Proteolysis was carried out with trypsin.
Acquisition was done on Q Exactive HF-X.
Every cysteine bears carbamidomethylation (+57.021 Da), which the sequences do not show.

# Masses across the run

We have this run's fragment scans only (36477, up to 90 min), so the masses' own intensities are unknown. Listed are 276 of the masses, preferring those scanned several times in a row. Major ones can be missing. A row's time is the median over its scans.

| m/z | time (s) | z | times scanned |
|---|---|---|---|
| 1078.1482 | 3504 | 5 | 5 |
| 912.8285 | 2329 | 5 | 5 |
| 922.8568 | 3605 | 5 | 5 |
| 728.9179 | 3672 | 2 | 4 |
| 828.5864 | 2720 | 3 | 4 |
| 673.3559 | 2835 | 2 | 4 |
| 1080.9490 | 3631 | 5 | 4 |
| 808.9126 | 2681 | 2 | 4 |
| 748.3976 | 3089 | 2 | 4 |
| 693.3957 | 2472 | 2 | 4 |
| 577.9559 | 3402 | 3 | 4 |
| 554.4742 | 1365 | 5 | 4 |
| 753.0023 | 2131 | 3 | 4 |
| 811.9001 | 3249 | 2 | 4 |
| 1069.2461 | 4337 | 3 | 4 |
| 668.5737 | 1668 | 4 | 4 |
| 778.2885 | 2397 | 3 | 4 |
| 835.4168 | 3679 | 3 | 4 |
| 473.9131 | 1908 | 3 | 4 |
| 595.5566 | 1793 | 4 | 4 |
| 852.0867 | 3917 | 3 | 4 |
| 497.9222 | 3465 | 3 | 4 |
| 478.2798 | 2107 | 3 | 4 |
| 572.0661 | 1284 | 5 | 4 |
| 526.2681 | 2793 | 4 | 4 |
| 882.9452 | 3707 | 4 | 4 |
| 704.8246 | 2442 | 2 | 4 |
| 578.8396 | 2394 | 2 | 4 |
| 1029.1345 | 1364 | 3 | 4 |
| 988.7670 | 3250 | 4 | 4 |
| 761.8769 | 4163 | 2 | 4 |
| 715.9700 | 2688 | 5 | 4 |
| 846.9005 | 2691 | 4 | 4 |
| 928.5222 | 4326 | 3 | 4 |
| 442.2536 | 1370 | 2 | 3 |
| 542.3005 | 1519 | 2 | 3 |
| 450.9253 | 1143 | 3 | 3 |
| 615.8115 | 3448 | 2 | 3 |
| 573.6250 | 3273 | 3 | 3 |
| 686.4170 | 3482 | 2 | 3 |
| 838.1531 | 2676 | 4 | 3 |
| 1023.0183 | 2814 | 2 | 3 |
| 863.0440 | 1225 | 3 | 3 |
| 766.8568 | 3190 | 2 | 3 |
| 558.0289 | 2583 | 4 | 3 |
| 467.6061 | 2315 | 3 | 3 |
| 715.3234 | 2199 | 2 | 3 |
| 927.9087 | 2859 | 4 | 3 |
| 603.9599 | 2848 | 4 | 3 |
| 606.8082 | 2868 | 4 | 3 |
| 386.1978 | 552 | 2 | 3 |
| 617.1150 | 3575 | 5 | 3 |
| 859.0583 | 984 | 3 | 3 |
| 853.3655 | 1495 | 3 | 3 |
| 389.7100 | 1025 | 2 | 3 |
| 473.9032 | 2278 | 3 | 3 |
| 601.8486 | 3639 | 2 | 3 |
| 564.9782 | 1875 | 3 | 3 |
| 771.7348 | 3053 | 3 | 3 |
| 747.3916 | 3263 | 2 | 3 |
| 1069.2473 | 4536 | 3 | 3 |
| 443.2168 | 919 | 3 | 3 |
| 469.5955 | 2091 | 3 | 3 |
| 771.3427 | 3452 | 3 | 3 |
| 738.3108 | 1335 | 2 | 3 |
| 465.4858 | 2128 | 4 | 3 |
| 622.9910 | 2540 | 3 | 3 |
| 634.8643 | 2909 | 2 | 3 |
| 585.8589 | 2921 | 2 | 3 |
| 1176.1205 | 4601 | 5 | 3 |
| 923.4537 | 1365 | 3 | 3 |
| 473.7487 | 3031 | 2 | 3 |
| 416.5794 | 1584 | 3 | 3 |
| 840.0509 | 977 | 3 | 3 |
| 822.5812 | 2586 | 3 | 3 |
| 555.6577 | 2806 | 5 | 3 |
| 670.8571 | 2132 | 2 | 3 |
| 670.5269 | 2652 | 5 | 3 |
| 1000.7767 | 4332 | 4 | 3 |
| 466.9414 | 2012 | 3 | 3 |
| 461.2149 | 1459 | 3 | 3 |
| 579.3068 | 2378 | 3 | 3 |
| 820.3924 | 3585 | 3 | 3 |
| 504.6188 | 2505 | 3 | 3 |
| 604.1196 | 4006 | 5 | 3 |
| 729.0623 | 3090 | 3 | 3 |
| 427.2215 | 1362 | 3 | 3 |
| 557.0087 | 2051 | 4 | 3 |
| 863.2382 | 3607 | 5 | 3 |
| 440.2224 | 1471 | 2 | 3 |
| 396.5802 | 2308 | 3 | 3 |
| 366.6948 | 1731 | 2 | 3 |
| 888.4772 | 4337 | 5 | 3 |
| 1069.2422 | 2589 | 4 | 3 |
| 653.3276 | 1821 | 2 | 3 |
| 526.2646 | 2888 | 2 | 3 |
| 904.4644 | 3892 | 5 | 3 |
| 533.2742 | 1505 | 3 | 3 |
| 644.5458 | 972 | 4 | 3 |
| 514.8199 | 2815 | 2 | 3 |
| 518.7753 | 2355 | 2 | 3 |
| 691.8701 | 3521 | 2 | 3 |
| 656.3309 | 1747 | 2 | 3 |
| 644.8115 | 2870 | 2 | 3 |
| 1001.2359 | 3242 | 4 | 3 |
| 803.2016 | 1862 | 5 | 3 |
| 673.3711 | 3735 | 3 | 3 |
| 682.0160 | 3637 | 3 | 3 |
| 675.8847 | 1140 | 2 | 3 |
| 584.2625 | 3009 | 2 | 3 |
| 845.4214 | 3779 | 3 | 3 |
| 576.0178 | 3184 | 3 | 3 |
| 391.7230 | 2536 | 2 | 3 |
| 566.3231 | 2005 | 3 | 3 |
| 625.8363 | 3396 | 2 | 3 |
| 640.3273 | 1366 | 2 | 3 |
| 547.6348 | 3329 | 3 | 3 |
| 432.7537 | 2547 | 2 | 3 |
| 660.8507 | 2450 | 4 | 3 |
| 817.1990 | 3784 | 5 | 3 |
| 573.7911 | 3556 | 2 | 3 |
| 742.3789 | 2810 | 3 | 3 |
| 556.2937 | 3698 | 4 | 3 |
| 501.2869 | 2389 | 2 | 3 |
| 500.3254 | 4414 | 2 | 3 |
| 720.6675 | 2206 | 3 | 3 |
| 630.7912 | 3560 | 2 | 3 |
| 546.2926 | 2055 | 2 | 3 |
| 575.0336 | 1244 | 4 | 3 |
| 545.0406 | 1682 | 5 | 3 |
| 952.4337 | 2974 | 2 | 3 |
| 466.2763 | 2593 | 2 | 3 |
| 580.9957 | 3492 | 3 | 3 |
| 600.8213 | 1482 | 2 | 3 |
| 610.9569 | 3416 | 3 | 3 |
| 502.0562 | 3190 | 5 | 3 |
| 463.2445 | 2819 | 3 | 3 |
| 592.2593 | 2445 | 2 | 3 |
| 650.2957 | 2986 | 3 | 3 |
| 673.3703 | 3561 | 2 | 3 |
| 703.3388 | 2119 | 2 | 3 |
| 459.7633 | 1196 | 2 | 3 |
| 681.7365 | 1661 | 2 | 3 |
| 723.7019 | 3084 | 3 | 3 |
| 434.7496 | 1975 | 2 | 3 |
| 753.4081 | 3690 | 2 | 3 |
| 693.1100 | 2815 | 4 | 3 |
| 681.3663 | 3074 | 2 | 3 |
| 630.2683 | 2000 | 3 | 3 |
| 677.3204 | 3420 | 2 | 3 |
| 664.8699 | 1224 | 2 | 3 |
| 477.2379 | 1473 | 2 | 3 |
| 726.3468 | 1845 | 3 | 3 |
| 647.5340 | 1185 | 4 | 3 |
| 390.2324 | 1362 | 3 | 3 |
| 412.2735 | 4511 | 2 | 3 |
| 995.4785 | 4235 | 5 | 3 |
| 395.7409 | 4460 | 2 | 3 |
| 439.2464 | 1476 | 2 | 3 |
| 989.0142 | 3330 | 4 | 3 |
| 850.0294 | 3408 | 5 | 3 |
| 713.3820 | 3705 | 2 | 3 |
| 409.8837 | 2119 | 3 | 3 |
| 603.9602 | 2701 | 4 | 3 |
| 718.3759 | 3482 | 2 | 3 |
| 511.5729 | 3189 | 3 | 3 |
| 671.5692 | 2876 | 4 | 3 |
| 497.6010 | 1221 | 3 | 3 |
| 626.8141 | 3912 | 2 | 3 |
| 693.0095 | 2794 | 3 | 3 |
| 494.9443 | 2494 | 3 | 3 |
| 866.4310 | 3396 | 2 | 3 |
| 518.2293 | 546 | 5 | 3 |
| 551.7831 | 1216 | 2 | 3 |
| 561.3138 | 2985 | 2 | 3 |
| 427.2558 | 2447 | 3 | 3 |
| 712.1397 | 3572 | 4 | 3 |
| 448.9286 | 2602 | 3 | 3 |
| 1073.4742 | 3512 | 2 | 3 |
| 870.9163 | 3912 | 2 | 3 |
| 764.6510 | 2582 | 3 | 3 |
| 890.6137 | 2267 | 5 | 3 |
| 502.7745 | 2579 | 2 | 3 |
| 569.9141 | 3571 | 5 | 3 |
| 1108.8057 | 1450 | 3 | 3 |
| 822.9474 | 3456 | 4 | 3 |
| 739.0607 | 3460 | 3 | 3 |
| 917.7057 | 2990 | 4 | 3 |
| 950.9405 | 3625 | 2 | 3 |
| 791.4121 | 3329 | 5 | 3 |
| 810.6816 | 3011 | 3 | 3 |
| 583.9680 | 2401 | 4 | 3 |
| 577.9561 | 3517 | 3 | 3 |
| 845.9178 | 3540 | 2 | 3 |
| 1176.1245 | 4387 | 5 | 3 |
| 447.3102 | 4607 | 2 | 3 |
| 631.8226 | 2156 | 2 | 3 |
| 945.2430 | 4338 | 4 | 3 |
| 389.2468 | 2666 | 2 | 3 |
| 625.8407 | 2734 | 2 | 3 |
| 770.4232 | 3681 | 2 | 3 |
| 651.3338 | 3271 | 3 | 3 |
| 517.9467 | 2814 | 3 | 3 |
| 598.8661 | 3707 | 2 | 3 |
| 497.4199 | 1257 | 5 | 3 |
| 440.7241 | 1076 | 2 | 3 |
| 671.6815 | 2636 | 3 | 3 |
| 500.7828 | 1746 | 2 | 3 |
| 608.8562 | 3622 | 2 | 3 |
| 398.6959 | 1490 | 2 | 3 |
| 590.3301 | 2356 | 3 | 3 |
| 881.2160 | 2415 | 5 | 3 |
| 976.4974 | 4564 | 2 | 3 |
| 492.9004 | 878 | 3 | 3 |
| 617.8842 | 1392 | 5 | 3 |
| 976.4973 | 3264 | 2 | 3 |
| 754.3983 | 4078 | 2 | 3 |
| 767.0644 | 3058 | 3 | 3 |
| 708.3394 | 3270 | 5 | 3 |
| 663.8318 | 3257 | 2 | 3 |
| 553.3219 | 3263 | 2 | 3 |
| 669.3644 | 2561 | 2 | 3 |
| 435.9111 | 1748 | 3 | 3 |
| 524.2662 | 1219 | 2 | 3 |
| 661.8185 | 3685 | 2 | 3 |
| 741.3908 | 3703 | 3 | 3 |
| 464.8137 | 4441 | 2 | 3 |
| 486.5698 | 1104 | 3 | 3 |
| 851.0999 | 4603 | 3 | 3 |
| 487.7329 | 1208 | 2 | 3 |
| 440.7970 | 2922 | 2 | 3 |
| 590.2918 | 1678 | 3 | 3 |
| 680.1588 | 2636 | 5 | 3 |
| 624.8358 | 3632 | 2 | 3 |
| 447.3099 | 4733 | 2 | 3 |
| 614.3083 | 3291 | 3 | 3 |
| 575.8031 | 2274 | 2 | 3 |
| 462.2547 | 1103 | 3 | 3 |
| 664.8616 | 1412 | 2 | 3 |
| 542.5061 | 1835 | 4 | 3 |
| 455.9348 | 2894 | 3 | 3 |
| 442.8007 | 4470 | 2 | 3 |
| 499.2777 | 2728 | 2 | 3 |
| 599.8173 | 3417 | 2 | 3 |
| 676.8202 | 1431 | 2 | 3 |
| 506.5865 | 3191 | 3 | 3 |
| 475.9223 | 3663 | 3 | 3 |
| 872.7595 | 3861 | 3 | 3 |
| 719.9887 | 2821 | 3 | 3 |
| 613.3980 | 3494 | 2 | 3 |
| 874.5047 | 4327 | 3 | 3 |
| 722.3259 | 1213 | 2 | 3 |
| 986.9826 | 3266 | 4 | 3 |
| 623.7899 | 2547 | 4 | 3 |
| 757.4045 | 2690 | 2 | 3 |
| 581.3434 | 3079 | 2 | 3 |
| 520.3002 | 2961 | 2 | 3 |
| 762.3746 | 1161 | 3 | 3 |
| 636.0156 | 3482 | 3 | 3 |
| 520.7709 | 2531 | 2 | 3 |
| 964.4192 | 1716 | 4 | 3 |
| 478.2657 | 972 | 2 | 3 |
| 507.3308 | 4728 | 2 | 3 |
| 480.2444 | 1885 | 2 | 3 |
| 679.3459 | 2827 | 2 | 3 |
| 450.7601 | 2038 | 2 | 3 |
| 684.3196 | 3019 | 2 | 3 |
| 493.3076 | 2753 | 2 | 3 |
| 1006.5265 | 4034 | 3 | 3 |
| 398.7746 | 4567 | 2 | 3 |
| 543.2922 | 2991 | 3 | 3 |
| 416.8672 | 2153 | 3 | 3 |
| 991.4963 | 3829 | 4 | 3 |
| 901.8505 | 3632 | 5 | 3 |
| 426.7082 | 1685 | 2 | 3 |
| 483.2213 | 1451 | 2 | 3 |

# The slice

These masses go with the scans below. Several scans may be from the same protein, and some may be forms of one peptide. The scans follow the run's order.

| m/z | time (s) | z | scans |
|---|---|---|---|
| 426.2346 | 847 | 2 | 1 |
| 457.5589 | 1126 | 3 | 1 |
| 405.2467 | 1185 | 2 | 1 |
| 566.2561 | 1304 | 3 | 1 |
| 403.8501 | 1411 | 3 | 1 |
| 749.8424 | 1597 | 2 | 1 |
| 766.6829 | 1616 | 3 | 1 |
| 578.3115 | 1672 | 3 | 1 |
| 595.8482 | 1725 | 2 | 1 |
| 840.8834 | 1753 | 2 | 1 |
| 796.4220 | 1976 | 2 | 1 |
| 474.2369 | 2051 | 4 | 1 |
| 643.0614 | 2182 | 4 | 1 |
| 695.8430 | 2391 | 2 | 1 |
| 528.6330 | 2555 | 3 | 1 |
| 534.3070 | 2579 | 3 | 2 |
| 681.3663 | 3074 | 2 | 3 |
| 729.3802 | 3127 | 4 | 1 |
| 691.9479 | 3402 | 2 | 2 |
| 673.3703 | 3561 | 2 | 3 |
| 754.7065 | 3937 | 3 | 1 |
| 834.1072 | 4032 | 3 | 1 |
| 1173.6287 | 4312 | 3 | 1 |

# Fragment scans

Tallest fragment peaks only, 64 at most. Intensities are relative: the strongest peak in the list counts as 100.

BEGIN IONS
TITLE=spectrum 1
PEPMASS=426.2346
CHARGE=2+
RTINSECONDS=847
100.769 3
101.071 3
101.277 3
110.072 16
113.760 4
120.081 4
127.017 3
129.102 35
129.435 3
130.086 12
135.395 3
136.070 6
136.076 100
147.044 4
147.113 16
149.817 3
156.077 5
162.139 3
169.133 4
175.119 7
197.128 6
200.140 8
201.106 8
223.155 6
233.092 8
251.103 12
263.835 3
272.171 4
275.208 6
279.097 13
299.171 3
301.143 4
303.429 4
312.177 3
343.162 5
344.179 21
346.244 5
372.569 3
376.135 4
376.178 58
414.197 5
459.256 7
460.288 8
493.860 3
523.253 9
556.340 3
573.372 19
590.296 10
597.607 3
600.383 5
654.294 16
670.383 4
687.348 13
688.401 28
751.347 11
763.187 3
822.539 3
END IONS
Candidate: YDLNAKK
How sure: firm, 99%
Not ruled out: none
Peak labels: y1-H2O (129.102), y1-NH3 (130.086), Imm-Y (136.076), y1 (147.113), int. AK (200.140), a2 (251.103), y2 (275.208), b2 (279.097), int. LNA (299.171), int. DLN (343.162), b6-H2O(2+) (344.179), y3 (346.244), int. DLNA (414.197), y4 (460.288), y5-NH3 (556.340), y5 (573.372), y6-H2O (670.383), b6-H2O (687.348), y6 (688.401)

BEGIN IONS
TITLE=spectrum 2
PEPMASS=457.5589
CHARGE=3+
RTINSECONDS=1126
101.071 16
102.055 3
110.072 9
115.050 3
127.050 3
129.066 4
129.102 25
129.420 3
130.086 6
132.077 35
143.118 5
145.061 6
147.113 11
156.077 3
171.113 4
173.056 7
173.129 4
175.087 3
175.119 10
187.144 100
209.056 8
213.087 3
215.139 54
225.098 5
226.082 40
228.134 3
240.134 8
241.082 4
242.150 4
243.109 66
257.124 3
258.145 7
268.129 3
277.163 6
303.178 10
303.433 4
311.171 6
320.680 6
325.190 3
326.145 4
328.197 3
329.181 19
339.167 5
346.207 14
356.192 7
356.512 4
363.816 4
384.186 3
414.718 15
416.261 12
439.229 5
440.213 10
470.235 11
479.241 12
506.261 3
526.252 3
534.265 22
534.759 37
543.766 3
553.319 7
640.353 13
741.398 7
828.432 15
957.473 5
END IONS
Candidate: DGLQESTSHLQR
How sure: firm, 99%
Not ruled out: none
Peak labels: Imm-Q (101.071), Imm-E (102.055), Imm-H (110.072), a2 (145.061), b2 (173.056), y1 (175.119), a3 (258.145), b3-H2O (268.129), y4(2+) (277.163), y2 (303.178), y5(2+) (320.680), int. TSH (326.145), y7(2+) (414.718), y3 (416.261), int. TSHL (439.229), y8-H2O(2+) (470.235), y8(2+) (479.241), y9-H2O(2+) (534.265), y4 (553.319), y5 (640.353), y6 (741.398), y7 (828.432), y8 (957.473)

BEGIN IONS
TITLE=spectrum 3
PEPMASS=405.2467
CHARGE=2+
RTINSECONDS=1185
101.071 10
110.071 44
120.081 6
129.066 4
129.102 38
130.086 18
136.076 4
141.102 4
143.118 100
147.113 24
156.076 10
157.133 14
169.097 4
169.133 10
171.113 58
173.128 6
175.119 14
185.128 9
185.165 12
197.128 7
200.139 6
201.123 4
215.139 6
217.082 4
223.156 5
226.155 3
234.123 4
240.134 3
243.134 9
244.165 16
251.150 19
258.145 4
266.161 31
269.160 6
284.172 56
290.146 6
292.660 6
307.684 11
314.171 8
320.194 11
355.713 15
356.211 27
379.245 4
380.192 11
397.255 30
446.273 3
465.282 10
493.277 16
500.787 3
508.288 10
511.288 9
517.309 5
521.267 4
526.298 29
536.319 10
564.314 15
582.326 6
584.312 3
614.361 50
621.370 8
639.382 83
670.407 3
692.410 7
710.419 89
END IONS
Candidate: VALELHK
How sure: firm, 99%
Not ruled out: none
Peak labels: Imm-H (110.071), y1-H2O (129.102), y1-NH3 (130.086), a2 (143.118), y1 (147.113), int. AL-CO (157.133), b2 (171.113), int. AL (185.128), int. LE-CO (215.139), int. LH-CO (223.156), int. LE (243.134), int. LH (251.150), y2-H2O (266.161), y2 (284.172), int. ALE (314.171), y5(2+) (320.194), y6(2+) (355.713), y3-H2O (379.245), int. ELH (380.192), y3 (397.255), int. LELH (493.277), y4-H2O (508.288), y4 (526.298), y5-H2O (621.370), y5 (639.382), y6-H2O (692.410), y6 (710.419)

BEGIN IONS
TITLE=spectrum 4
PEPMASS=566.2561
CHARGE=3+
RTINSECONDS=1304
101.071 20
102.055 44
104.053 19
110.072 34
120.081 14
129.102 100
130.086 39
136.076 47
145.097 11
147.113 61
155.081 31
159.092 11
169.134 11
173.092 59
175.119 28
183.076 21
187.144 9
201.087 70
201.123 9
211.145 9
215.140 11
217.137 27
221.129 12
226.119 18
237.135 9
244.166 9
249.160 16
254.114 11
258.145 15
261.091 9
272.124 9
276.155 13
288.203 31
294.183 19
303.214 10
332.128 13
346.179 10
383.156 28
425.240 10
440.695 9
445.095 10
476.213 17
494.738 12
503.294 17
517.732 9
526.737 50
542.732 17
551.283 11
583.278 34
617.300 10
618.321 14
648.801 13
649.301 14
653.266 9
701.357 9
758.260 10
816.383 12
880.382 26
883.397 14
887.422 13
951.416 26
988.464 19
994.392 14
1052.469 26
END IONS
Candidate: EAAEMLTADM(+15.99)DAERK
How sure: firm, 99%
Not ruled out: none
Peak labels: a1 (102.055), Imm-M (104.053), y1-H2O (129.102), y1-NH3 (130.086), y1 (147.113), a2 (173.092), b2-H2O (183.076), int. LT-CO (187.144), b2 (201.087), int. LT (215.140), b3-H2O (254.114), int. EM (261.091), b3 (272.124), y2 (303.214), int. AEM (332.128), int. MLT (346.179), b4-H2O (383.156), y7(2+) (440.695), y8(2+) (476.213), y9-CH4SO(2+) (494.738), y4 (503.294), y9-H2O(2+) (517.732), y9(2+) (526.737), y10-CH4SO(2+) (551.283), y10(2+) (583.278), y5 (618.321), y11(2+) (648.801), y11(2+) M+1 (649.301), y6-CH4SO (701.357), y7-CH4SO (816.383), y7 (880.382), y8-CH4SO (887.422), y8 (951.416), y9-CH4SO (988.464), y9 (1052.469)

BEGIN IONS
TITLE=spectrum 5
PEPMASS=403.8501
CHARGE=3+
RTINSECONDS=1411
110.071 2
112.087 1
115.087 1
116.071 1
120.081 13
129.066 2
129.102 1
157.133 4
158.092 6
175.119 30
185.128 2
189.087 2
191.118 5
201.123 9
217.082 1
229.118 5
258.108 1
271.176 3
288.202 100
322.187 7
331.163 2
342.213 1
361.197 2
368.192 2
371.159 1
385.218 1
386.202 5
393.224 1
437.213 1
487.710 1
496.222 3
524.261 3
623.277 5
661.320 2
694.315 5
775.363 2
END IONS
Candidate: AFSENHYWR
How sure: good, 90%
Not ruled out: none
Peak labels: Imm-H (110.071), Imm-R-NH3 (112.087), Imm-F (120.081), y1-NH3 (158.092), y1 (175.119), a2 (191.118), y4(2+) (331.163), y2 (361.197), y7-NH3(2+) (487.710), y7(2+) (496.222), y3 (524.261), y4 (661.320), y5 (775.363)

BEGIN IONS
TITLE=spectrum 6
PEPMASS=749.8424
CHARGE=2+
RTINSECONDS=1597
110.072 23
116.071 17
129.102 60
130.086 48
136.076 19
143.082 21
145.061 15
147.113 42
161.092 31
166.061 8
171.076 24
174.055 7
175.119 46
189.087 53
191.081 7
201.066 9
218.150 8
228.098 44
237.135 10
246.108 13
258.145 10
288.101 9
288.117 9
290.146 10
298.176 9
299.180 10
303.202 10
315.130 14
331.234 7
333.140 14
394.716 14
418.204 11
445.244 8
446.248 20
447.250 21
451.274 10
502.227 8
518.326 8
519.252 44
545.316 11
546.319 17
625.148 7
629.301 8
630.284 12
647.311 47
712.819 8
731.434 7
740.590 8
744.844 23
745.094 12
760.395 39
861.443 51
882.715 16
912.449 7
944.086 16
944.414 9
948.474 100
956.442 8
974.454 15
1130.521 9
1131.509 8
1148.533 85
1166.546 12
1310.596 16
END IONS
Candidate: STGSW(+31.99)STLQTQDR
How sure: good, 90%
Not ruled out: none
Peak labels: int. GS (145.061), a2 (161.092), b2-H2O (171.076), y1 (175.119), b2 (189.087), b3-H2O (228.098), b3 (246.108), y2 (290.146), b4-H2O (315.130), b4 (333.140), y3 (418.204), y4-NH3 (502.227), y4 (519.252), y5-H2O (629.301), y5-NH3 (630.284), y5 (647.311), y6 (760.395), y7 (861.443), y8 (948.474), y9-H2O (1148.533), y9 (1166.546), y11 (1310.596)

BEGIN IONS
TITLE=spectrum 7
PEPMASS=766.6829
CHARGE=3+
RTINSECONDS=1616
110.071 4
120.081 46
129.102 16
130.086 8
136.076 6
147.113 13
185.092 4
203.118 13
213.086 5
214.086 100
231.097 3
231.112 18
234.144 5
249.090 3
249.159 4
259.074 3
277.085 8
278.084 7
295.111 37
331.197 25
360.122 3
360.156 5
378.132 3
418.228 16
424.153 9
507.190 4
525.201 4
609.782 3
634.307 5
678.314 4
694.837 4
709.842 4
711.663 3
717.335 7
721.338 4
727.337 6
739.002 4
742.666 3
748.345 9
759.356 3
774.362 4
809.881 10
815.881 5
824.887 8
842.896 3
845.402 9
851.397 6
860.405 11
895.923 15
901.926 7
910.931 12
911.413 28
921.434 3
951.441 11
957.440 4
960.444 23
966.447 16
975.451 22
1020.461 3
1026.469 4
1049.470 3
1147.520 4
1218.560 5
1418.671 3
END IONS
Candidate: FM(+15.99)ETATESLAK(+162.05)YNSESPSK
How sure: good, 85%
Not ruled out: something else [speculative, 15%]
Peak labels: Imm-F (120.081), y1-H2O (129.102), y1-NH3 (130.086), Imm-Y (136.076), y1 (147.113), b2-CH4SO (231.112), y2 (234.144), b2 (295.111), y3 (331.197), int. M(+15.99)ET-H2O (360.122), b3-CH4SO (360.156), int. M(+15.99)ET (378.132), y4 (418.228), b3 (424.153), b4-H2O (507.190), b4 (525.201), y6 (634.307), y7 (748.345), y14-H2O(2+) (842.896), y8 (911.413)

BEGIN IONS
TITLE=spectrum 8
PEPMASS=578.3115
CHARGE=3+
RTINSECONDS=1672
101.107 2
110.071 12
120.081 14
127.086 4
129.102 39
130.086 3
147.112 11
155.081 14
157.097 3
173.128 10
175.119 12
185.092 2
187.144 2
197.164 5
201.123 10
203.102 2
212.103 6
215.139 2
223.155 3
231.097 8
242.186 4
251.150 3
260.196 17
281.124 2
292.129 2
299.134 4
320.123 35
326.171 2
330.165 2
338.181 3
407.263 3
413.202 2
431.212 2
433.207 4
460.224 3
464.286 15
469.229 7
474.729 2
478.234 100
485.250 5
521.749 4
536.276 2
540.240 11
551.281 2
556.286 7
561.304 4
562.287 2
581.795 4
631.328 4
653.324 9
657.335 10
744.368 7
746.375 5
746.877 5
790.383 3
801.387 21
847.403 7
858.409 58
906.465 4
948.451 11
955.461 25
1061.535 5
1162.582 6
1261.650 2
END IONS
Candidate: KITEVTLTGHISYDR
How sure: firm, 99%
Not ruled out: none
Peak labels: a1 (101.107), Imm-H (110.071), y1 (175.119), b2 (242.186), y8(2+) (474.729), y4 (540.240), y10(2+) (581.795), y11(2+) (631.328), y5 (653.324), y13(2+) (746.375), y13(2+) M+1 (746.877), y6 (790.383), y7 (847.403), y8 (948.451), y9 (1061.535), y10 (1162.582), y11 (1261.650)

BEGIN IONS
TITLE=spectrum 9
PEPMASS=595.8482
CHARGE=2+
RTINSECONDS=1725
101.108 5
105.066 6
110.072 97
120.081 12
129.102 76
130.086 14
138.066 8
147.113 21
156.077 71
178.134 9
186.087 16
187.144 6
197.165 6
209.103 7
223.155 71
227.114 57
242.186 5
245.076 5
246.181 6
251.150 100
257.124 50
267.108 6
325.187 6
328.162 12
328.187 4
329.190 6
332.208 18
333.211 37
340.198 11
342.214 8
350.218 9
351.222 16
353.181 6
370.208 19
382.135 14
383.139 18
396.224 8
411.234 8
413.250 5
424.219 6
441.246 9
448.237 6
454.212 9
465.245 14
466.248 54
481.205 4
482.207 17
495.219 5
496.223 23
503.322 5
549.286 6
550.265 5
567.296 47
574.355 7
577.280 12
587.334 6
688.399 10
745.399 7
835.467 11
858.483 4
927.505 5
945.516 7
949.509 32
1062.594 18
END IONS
Candidate: KLNFNAGLSVK
How sure: firm, 99%
Not ruled out: none
Peak labels: a1 (101.108), Imm-F (120.081), y1-H2O (129.102), y1-NH3 (130.086), y1 (147.113), b2 (242.186), y2 (246.181), y3 (333.211), y5 (503.322), y6 (574.355), precursor-NH3(2+) (587.334), y7 (688.399), b7 (745.399), y8 (835.467), b8 (858.483), b9-H2O (927.505), b9 (945.516), y9 (949.509), y10 (1062.594)

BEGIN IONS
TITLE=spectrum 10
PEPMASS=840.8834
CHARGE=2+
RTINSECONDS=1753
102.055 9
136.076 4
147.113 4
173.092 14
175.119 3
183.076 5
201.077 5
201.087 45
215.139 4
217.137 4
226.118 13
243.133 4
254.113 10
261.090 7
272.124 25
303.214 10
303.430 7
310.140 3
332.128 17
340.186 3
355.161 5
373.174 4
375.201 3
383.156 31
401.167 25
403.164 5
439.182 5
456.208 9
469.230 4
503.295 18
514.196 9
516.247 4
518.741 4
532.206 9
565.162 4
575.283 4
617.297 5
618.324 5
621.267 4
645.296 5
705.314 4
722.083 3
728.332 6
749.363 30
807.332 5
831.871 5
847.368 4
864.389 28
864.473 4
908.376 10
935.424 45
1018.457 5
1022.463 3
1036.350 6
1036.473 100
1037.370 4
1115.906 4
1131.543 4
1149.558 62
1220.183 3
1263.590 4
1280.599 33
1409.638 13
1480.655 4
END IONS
Compared with scan 4, the neutral mass is about 15.99 Da lighter. Shared peaks include that scan's b2, b3, y1, y2, y4 and y5. Moved by the same mass, divided by the ion's charge: scan 4's y7 to 864.389, y8 to 935.424, y9 to 1036.473, y9(2+) to 518.741, y10(2+) to 575.283.
Candidate: EAAEMLTADMDAERK
How sure: firm, 99%
Not ruled out: none
Peak labels: a1 (102.055), y1 (147.113), a2 (173.092), b2-H2O (183.076), b2 (201.087), int. LT (215.139), b3-H2O (254.113), int. EM (261.090), b3 (272.124), y2 (303.214), int. AEM (332.128), a4 (373.174), b4-H2O (383.156), b4 (401.167), int. AAEM (403.164), y4 (503.295), b5-H2O (514.196), y9(2+) (518.741), b5 (532.206), y10(2+) (575.283), a6 (617.297), y5 (618.324), b6 (645.296), b7-H2O (728.332), y6 (749.363), precursor-H2O(2+) (831.871), y7-NH3 (847.368), y7 (864.389), y8 (935.424), y9-H2O (1018.457), y9 (1036.473), y10-H2O (1131.543), y10 (1149.558), y11 (1280.599), y12 (1409.638)

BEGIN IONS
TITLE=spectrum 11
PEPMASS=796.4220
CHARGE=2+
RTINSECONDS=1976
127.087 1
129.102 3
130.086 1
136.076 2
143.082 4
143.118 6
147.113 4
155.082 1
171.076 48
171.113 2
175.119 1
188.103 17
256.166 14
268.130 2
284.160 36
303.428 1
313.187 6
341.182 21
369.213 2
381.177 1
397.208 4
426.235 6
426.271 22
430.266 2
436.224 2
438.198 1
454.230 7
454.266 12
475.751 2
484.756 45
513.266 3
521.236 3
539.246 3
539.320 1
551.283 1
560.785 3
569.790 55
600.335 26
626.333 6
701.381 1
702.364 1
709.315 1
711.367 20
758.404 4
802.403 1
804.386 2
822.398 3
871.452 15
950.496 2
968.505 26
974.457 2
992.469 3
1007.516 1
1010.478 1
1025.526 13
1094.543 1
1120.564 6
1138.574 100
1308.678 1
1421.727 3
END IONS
Candidate: GIP(+15.99)GLP(+15.99)GPP(+15.99)GTP(+15.99)GPSVK
How sure: fair, 75%
Not ruled out: something else [speculative, 25%]
Peak labels: int. GP-CO (127.087), y1-H2O (129.102), y1-NH3 (130.086), int. P(+15.99)G-CO (143.082), a2 (143.118), y1 (147.113), int. GP (155.082), int. P(+15.99)G (171.076), b2 (171.113), a3 (256.166), int. P(+15.99)GP (268.130), b3 (284.160), a4 (313.187), b4 (341.182), int. P(+15.99)GPP(+15.99) (381.177), int. P(+15.99)GLP(+15.99) (397.208), a5 (426.271), y4 (430.266), int. P(+15.99)GPP(+15.99)G (438.198), int. P(+15.99)GLP(+15.99)G (454.230), b5 (454.266), y10-H2O(2+) (475.751), y10(2+) (484.756), y11(2+) (513.266), int. P(+15.99)GPP(+15.99)GT (539.246), int. P(+15.99)GLP(+15.99)GP (551.283), y12-H2O(2+) (560.785), y12(2+) (569.790), y6 (600.335), y13(2+) (626.333), y7 (701.381), y15-H2O(2+) (702.364), y15(2+) (711.367), y8 (758.404), y9 (871.452), y10-H2O (950.496), y10 (968.505), y11-H2O (1007.516), y11 (1025.526), y12-H2O (1120.564), y12 (1138.574), y14 (1308.678), y15 (1421.727)

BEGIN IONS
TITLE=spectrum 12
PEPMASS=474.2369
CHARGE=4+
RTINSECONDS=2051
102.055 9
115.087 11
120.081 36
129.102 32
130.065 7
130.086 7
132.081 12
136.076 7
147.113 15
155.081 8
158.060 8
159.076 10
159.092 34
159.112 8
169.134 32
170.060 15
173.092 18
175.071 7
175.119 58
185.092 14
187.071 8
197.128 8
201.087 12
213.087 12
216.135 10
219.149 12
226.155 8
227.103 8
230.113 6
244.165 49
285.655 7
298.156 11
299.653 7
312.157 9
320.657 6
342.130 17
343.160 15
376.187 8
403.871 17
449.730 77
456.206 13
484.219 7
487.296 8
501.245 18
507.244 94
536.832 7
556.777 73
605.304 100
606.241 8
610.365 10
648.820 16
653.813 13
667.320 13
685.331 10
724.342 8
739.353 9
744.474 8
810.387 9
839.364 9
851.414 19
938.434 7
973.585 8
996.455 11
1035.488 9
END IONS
Candidate: WKDAPSPVDAAFRYDR
How sure: good, 90%
Not ruled out: none
Peak labels: Imm-F (120.081), Imm-Y (136.076), int. DA-CO (159.076), Imm-W (159.092), int. PV-CO (169.134), y1 (175.119), int. PS (185.092), int. DA (187.071), int. PV (197.128), b2-NH3 (298.156), b5(2+) (299.653), int. PVD (312.157), y10(3+) (403.871), y7(2+) (449.730), b4-NH3 (484.219), b4 (501.245), y8(2+) (507.244), y9(2+) (556.777), y10(2+) (605.304), y11(2+) (648.820), b6-H2O (667.320), b6 (685.331), y5-NH3 (739.353), y6-NH3 (810.387), y8-NH3 (996.455)

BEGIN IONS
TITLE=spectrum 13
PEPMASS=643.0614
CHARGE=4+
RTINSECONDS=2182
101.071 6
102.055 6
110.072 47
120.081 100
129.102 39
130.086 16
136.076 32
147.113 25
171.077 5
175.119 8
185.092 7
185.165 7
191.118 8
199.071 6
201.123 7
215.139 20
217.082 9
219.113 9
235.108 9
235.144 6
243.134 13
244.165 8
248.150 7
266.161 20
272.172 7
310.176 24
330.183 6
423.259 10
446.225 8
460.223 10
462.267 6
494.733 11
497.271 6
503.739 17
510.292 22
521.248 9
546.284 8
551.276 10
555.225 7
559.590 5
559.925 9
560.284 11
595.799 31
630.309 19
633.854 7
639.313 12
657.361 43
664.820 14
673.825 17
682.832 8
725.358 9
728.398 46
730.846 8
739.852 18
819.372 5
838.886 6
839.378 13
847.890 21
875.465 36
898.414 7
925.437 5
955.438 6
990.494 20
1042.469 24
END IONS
Candidate: HKGTSVDGHSLASSNTDFAFSLYK
How sure: firm, 99%
Not ruled out: none
Peak labels: Imm-H (110.072), Imm-F (120.081), y1-H2O (129.102), y1-NH3 (130.086), Imm-Y (136.076), y1 (147.113), int. FA-CO (191.118), int. TD-H2O (199.071), int. SL (201.123), int. TD (217.082), int. FA (219.113), int. FS (235.108), b2-H2O (248.150), b2 (266.161), y2 (310.176), y3 (423.259), b9(2+) (460.223), b10-H2O(2+) (494.733), b10(2+) (503.739), y4 (510.292), b11-H2O(2+) (551.276), b11(2+) (560.284), b12(2+) (595.799), b13-H2O(2+) (630.309), b13(2+) (639.313), y5 (657.361), b14-H2O(2+) (673.825), b14(2+) (682.832), b7 (725.358), y6 (728.398), b15-H2O(2+) (730.846), b15(2+) (739.852), b17-H2O(2+) (838.886), b17-NH3(2+) (839.378), b17(2+) (847.890), y7 (875.465), y8 (990.494)

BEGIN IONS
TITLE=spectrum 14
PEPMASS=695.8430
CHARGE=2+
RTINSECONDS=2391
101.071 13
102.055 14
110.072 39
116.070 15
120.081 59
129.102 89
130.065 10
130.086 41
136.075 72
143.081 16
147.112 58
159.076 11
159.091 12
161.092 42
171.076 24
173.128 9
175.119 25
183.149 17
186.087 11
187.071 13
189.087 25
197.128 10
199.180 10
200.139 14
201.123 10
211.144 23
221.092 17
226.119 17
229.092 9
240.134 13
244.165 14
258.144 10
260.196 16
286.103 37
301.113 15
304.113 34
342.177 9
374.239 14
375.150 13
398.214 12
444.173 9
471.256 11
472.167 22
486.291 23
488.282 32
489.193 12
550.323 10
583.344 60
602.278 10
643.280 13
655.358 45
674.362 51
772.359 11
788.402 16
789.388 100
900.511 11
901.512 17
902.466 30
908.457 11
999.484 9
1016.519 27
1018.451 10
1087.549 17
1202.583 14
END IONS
Candidate: TSDANINWNNLK via the M+1 peak
How sure: good, 90%
Not ruled out: none
Peak labels: y1-H2O (129.102), y1-NH3 (130.086), y1 (147.112), Imm-W (159.091), a2 (161.092), b2-H2O (171.076), b2 (189.087), y2 (260.196), b3-H2O (286.103), int. DAN (301.113), b3 (304.113), int. NIN (342.177), y3 (374.239), b4 (375.150), y4-NH3 (471.256), b5-NH3 (472.167), y4 (488.282), b5 (489.193), b6 (602.278), y5 (674.362), y6 (788.402)

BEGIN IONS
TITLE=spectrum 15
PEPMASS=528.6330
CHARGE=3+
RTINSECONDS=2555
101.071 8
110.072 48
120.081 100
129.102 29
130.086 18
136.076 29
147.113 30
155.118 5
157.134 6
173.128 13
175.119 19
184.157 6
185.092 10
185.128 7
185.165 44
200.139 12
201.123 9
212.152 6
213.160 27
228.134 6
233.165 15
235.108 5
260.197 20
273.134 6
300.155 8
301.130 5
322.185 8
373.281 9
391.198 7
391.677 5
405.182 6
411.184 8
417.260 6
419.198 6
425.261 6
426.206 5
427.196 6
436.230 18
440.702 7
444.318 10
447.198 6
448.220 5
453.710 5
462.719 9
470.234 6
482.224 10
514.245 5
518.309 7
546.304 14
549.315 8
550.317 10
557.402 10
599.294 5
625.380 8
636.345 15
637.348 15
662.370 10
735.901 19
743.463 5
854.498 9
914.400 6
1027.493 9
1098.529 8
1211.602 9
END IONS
Candidate: LFREPSQ(-17.03)ADIALLK
How sure: fair, 70%
Not ruled out: something else [speculative, 30%]
Peak labels: Imm-F (120.081), y1-H2O (129.102), y1-NH3 (130.086), y1 (147.113), a2 (233.165), y2 (260.197), int. ADI (300.155), b5(2+) (322.185), y3 (373.281), int. Q(-17.03)ADI (411.184), b3 (417.260), y4 (444.318), b8-NH3(2+) (448.220), int. REPS (470.234), b9(2+) (514.245), a4 (518.309), b4 (546.304), y5 (557.402), y12(2+) (662.370), y13(2+) (735.901), y7 (743.463), y8 (854.498), b9 (1027.493), b11 (1211.602)

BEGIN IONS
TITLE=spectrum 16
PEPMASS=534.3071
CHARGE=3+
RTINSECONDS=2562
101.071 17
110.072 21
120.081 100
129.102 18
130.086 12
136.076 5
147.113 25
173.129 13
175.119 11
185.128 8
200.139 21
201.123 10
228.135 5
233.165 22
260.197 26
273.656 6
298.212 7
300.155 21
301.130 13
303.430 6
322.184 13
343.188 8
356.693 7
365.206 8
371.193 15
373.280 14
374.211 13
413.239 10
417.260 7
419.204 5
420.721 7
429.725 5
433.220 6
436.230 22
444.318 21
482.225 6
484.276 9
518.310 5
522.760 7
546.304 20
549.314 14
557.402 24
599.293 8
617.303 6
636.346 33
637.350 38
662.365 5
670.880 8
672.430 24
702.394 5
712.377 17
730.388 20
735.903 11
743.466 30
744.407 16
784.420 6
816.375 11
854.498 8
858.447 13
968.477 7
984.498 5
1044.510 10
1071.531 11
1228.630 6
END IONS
Candidate: LFREPSQADIALLK
How sure: firm, 99%
Not ruled out: none
Peak labels: Imm-Q (101.071), Imm-F (120.081), y1-H2O (129.102), y1-NH3 (130.086), y1 (147.113), int. IA (185.128), a2 (233.165), y2 (260.197), b4(2+) (273.656), int. IAL (298.212), int. ADI (300.155), b5(2+) (322.184), b6-H2O(2+) (356.693), int. ADIA (371.193), y3 (373.280), int. DIAL (413.239), b3 (417.260), b7-H2O(2+) (420.721), b7(2+) (429.725), int. FRE (433.220), y4 (444.318), a4 (518.310), b9(2+) (522.760), b4 (546.304), y5 (557.402), y12(2+) (670.880), y6 (672.430), a6 (702.394), b6-H2O (712.377), b6 (730.388), y13-NH3(2+) (735.903), y7 (743.466), y13(2+) (744.407), y8-NH3 (854.498), b7 (858.447), b9 (1044.510), b11 (1228.630)

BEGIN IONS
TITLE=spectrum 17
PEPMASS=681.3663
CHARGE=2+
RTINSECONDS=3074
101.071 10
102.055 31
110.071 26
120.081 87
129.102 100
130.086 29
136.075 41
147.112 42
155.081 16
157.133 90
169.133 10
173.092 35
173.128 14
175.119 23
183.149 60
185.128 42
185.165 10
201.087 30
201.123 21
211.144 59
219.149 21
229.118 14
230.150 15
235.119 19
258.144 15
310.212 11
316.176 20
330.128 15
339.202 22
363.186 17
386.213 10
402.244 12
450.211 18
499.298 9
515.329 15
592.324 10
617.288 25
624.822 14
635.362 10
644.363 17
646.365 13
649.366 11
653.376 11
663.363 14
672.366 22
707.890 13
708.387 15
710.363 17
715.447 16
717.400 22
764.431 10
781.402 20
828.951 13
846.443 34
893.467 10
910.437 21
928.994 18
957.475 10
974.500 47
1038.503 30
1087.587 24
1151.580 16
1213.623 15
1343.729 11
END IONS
Candidate: LPIQEAFLGAM(+15.99)R
How sure: firm, 99%
Not ruled out: none
Peak labels: Imm-Q (101.071), Imm-E (102.055), Imm-F (120.081), y1 (175.119), a2 (183.149), b2 (211.144), int. PIQ (339.202), y4-CH4SO (386.213), y4 (450.211), y5-CH4SO (499.298), y11(2+) (624.822), y6-CH4SO (646.365), precursor-CH4SO(2+) (649.366), precursor-H2O(2+) (672.366), y6 (710.363), y7-CH4SO (717.400), y7 (781.402), y8-CH4SO (846.443), y8 (910.437), y9-CH4SO (974.500), y9 (1038.503), y10-CH4SO (1087.587), y10 (1151.580)

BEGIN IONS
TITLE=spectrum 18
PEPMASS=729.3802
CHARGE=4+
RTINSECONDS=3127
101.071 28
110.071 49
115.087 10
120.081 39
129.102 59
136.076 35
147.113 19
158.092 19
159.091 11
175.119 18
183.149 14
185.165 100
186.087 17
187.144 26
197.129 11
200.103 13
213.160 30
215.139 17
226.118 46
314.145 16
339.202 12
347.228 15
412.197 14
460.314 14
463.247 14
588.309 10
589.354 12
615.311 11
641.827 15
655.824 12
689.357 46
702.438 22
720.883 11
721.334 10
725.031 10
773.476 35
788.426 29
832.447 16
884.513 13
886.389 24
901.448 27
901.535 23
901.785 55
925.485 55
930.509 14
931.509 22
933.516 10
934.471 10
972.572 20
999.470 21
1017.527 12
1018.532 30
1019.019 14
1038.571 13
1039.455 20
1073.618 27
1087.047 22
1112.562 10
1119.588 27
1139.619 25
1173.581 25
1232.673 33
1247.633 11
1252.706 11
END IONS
Candidate: IVGGTQSVHGEWPWQITLHVTSPTQR
How sure: firm, 99%
Not ruled out: none
Peak labels: Imm-Q (101.071), Imm-H (110.071), y1-NH3 (158.092), Imm-W (159.091), y1 (175.119), a2 (185.165), b2 (213.160), int. PWQ (412.197), y8(2+) (463.247), y5 (588.309), y6 (689.357), y18(3+) (725.031), y7 (788.426), y14(2+) (832.447), y24(3+) (901.448), y24(3+) M+1 (901.785), y8 (925.485), y25(3+) (934.471), y17(2+) (1018.532), y9 (1038.571), y18(2+) (1087.047), y10 (1139.619), b23-NH3(2+) (1247.633), y11 (1252.706)
Another precursor seems to contribute: NAQGEEKEILTAQALELSLK (3+), giving y1 (147.113), b2 (186.087), b3 (314.145), y3 (347.228), y4 (460.314), y5 (589.354), y6 (702.438), y7 (773.476), b8 (886.389), y8 (901.535), y9 (972.572), b9 (999.470), y10 (1073.618), b10 (1112.562)

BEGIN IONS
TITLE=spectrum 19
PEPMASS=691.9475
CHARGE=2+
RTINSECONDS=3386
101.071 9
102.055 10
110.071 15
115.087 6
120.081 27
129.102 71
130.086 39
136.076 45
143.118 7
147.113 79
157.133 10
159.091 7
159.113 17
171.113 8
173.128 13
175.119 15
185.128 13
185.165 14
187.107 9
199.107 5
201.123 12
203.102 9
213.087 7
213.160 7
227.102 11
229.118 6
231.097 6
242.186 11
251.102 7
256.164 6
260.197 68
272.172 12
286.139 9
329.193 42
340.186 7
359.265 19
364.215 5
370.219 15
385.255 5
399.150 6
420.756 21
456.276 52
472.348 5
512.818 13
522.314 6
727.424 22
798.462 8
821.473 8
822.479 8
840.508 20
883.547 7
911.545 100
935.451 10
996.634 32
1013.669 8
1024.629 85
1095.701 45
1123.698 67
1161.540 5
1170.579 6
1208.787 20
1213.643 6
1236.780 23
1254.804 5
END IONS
Candidate: VNRPFLIAIVLK
How sure: firm, 99%
Not ruled out: none
Peak labels: Imm-F (120.081), y1-H2O (129.102), y1-NH3 (130.086), y1 (147.113), int. IA-CO (157.133), int. IA (185.128), int. IV-CO (185.165), int. IV (213.160), y2-H2O (242.186), y2 (260.197), y3 (359.265), b6(2+) (364.215), b3 (370.219), b7(2+) (420.756), b8(2+) (456.276), y4 (472.348), b9(2+) (512.818), b6 (727.424), b7 (840.508), a8 (883.547), b8 (911.545), a9 (996.634), y9 (1013.669), b9 (1024.629), a10 (1095.701), b10 (1123.698), a11 (1208.787), b11 (1236.780)

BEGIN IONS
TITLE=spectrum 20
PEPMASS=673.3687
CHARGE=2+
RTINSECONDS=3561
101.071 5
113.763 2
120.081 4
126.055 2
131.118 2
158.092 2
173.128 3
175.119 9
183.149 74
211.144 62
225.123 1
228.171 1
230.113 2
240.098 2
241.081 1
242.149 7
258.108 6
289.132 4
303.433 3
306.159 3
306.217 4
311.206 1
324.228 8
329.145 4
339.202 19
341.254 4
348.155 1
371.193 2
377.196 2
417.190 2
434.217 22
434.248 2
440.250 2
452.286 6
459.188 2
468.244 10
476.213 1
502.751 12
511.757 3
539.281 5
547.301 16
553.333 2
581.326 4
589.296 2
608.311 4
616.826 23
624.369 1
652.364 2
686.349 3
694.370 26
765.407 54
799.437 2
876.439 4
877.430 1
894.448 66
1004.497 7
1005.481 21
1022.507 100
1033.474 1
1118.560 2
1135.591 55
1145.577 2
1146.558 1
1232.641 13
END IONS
Relative to scan 17, the neutral mass is about 16.00 Da lighter. Shared peaks include scan 17's b2 and y1. Shifted by that mass: scan 17's y4 to 434.217, y6 to 694.370, y7 to 765.407, y8 to 894.448, y9 to 1022.507.
Candidate: LPIQEAFLGAMR
How sure: firm, 99%
Not ruled out: none
Peak labels: Imm-Q (101.071), Imm-F (120.081), y1-NH3 (158.092), y1 (175.119), a2 (183.149), b2 (211.144), int. QE-CO (230.113), int. QE-H2O (240.098), int. IQ (242.149), int. QE (258.108), y2-NH3 (289.132), y2 (306.159), b3-H2O (306.217), b3 (324.228), int. QEA (329.145), int. PIQ (339.202), int. EAF (348.155), int. IQE (371.193), y3 (377.196), y4-NH3 (417.190), y4 (434.217), b4 (452.286), int. PIQE (468.244), int. QEAF (476.213), y9-H2O(2+) (502.751), y9(2+) (511.757), int. PIQEA (539.281), y5 (547.301), a5 (553.333), b5 (581.326), y11-NH3(2+) (608.311), y11(2+) (616.826), a6 (624.369), b6 (652.364), int. PIQEAF (686.349), y6 (694.370), y7 (765.407), b7 (799.437), y8-H2O (876.439), y8-NH3 (877.430), y8 (894.448), y9-H2O (1004.497), y9-NH3 (1005.481), y9 (1022.507), y10-NH3 (1118.560), y10 (1135.591), y11 (1232.641)

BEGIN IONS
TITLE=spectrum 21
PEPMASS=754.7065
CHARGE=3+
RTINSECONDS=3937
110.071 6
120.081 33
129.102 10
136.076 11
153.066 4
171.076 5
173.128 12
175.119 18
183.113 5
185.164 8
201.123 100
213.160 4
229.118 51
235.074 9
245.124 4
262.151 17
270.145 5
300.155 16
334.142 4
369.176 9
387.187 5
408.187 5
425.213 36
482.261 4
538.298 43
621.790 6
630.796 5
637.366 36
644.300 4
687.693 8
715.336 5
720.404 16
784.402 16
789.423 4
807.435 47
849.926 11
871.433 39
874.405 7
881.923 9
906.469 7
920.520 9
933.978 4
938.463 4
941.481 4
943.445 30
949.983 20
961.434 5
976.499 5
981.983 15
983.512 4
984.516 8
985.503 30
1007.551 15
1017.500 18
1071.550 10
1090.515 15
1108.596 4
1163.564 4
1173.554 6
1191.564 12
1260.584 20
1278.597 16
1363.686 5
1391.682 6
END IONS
Candidate: DLASLGRDDFTSLSM(+15.99)VLYSR
How sure: firm, 99%
Not ruled out: none
Peak labels: Imm-F (120.081), Imm-Y (136.076), y1 (175.119), int. VL-CO (185.164), a2 (201.123), int. VL (213.160), b2 (229.118), int. SM(+15.99) (235.074), y2-NH3 (245.124), y2 (262.151), b3 (300.155), int. SM(+15.99)V (334.142), b4-H2O (369.176), b4 (387.187), y3-NH3 (408.187), y3 (425.213), b5-H2O (482.261), y4 (538.298), b12-H2O(2+) (630.796), y5 (637.366), y6-CH4SO (720.404), y6 (784.402), y7-CH4SO (807.435), y15-CH4SO(2+) (849.926), y7 (871.433), y15(2+) (881.923), y16-CH4SO(2+) (906.469), y8-CH4SO (920.520), y16(2+) (938.463), b9 (943.445), y17-CH4SO(2+) (949.983), y17(2+) (981.983), y8 (984.516), y18-CH4SO(2+) (985.503), y9-CH4SO (1007.551), y18(2+) (1017.500), y9 (1071.550), b10 (1090.515), y10-CH4SO (1108.596), a11 (1163.564), b11-H2O (1173.554), b11 (1191.564), b12-H2O (1260.584), b12 (1278.597), a13 (1363.686), b13 (1391.682)

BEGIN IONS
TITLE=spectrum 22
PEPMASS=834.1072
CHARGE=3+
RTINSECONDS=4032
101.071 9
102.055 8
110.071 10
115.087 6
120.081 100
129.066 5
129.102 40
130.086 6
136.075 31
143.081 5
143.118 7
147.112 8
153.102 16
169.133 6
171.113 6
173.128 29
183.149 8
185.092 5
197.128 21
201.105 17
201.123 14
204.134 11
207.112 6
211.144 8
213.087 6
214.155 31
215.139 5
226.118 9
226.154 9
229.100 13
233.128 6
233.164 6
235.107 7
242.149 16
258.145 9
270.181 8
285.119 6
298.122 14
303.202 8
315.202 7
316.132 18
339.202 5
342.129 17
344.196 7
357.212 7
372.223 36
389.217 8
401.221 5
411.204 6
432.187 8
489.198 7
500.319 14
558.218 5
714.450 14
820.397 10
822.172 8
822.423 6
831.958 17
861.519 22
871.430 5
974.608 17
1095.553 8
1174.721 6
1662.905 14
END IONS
Candidate: QLFSGGTFPEDFSILFTIKPQK
How sure: good, 90%
Not ruled out: none
Peak labels: a1 (101.071), Imm-E (102.055), Imm-F (120.081), y1-H2O (129.102), y1-NH3 (130.086), y1 (147.112), int. SI-CO (173.128), int. TI-H2O (197.128), int. SI (201.123), int. FS-CO (207.112), a2 (214.155), int. TI (215.139), int. PQ (226.118), int. KP (226.154), int. FS (235.107), b2 (242.149), y2-NH3 (258.145), int. PED (342.129), y3 (372.223), b3 (389.217), int. FPED (489.198), y4 (500.319), y6 (714.450), b8-H2O (820.397), y14(2+) (831.958), y7 (861.519), y8 (974.608), y10 (1174.721), y14 (1662.905)

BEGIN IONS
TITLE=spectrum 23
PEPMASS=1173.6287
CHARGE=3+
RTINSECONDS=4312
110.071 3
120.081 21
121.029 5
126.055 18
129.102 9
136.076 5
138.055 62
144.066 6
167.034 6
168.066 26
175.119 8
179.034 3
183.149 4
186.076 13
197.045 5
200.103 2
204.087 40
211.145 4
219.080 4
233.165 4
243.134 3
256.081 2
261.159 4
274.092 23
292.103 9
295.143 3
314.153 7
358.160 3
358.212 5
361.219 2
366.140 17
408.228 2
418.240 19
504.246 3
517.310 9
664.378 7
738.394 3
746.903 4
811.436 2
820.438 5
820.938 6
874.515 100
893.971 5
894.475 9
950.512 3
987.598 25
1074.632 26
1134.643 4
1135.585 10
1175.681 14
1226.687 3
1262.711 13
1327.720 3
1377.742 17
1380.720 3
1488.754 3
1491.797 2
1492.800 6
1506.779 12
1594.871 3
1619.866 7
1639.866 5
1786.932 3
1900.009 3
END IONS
Candidate: MSLSSFIVNRPFLFFILEDSTSLPLFVGSVR
How sure: firm, 99%
Not ruled out: none
Peak labels: Imm-F (120.081), y1 (175.119), int. LP-CO (183.149), int. LP (211.145), b2 (219.080), int. FI-CO (233.165), int. LE (243.134), int. FI (261.159), int. FF (295.143), b3-H2O (314.153), int. LED (358.160), int. PFL (358.212), y3 (361.219), int. FLF (408.228), y4 (418.240), y5 (517.310), y6 (664.378), b13-NH3(2+) (738.394), b13(2+) (746.903), b14-H2O(2+) (811.436), b14(2+) (820.438), b14(2+) M+1 (820.938), y8 (874.515), b15(2+) (893.971), b15(2+) M+1 (894.475), b16(2+) (950.512), y9 (987.598), y10 (1074.632), b10 (1135.585), y11 (1175.681), y12 (1262.711), y23(2+) (1327.720), y13 (1377.742), b13 (1492.800), y14 (1506.779), y15 (1619.866), b14 (1639.866), b15 (1786.932), b16 (1900.009)

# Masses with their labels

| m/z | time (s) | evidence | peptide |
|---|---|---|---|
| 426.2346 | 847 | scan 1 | YDLNAKK |
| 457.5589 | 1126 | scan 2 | DGLQESTSHLQR |
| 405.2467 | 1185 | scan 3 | VALELHK |
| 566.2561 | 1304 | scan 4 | EAAEMLTADM(+15.99)DAERK |
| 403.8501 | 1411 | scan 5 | AFSENHYWR |
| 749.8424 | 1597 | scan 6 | STGSW(+31.99)STLQTQDR |
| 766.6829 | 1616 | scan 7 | FM(+15.99)ETATESLAK(+162.05)YNSESPSK |
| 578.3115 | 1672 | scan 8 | KITEVTLTGHISYDR |
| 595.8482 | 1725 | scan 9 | KLNFNAGLSVK |
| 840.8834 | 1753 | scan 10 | EAAEMLTADMDAERK |
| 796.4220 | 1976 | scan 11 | GIP(+15.99)GLP(+15.99)GPP(+15.99)GTP(+15.99)GPSVK (uncertain) |
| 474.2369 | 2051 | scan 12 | WKDAPSPVDAAFRYDR |
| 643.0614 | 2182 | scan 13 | HKGTSVDGHSLASSNTDFAFSLYK |
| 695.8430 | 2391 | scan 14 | TSDANINWNNLK via the M+1 peak |
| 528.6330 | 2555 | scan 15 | LFREPSQ(-17.03)ADIALLK (uncertain) |
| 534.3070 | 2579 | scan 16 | LFREPSQADIALLK |
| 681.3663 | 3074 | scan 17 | LPIQEAFLGAM(+15.99)R |
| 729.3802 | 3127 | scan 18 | IVGGTQSVHGEWPWQITLHVTSPTQR |
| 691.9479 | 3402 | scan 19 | VNRPFLIAIVLK |
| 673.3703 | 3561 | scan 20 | LPIQEAFLGAMR |
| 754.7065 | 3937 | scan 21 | DLASLGRDDFTSLSM(+15.99)VLYSR |
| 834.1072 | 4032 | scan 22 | QLFSGGTFPEDFSILFTIKPQK |
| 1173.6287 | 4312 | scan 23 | MSLSSFIVNRPFLFFILEDSTSLPLFVGSVR |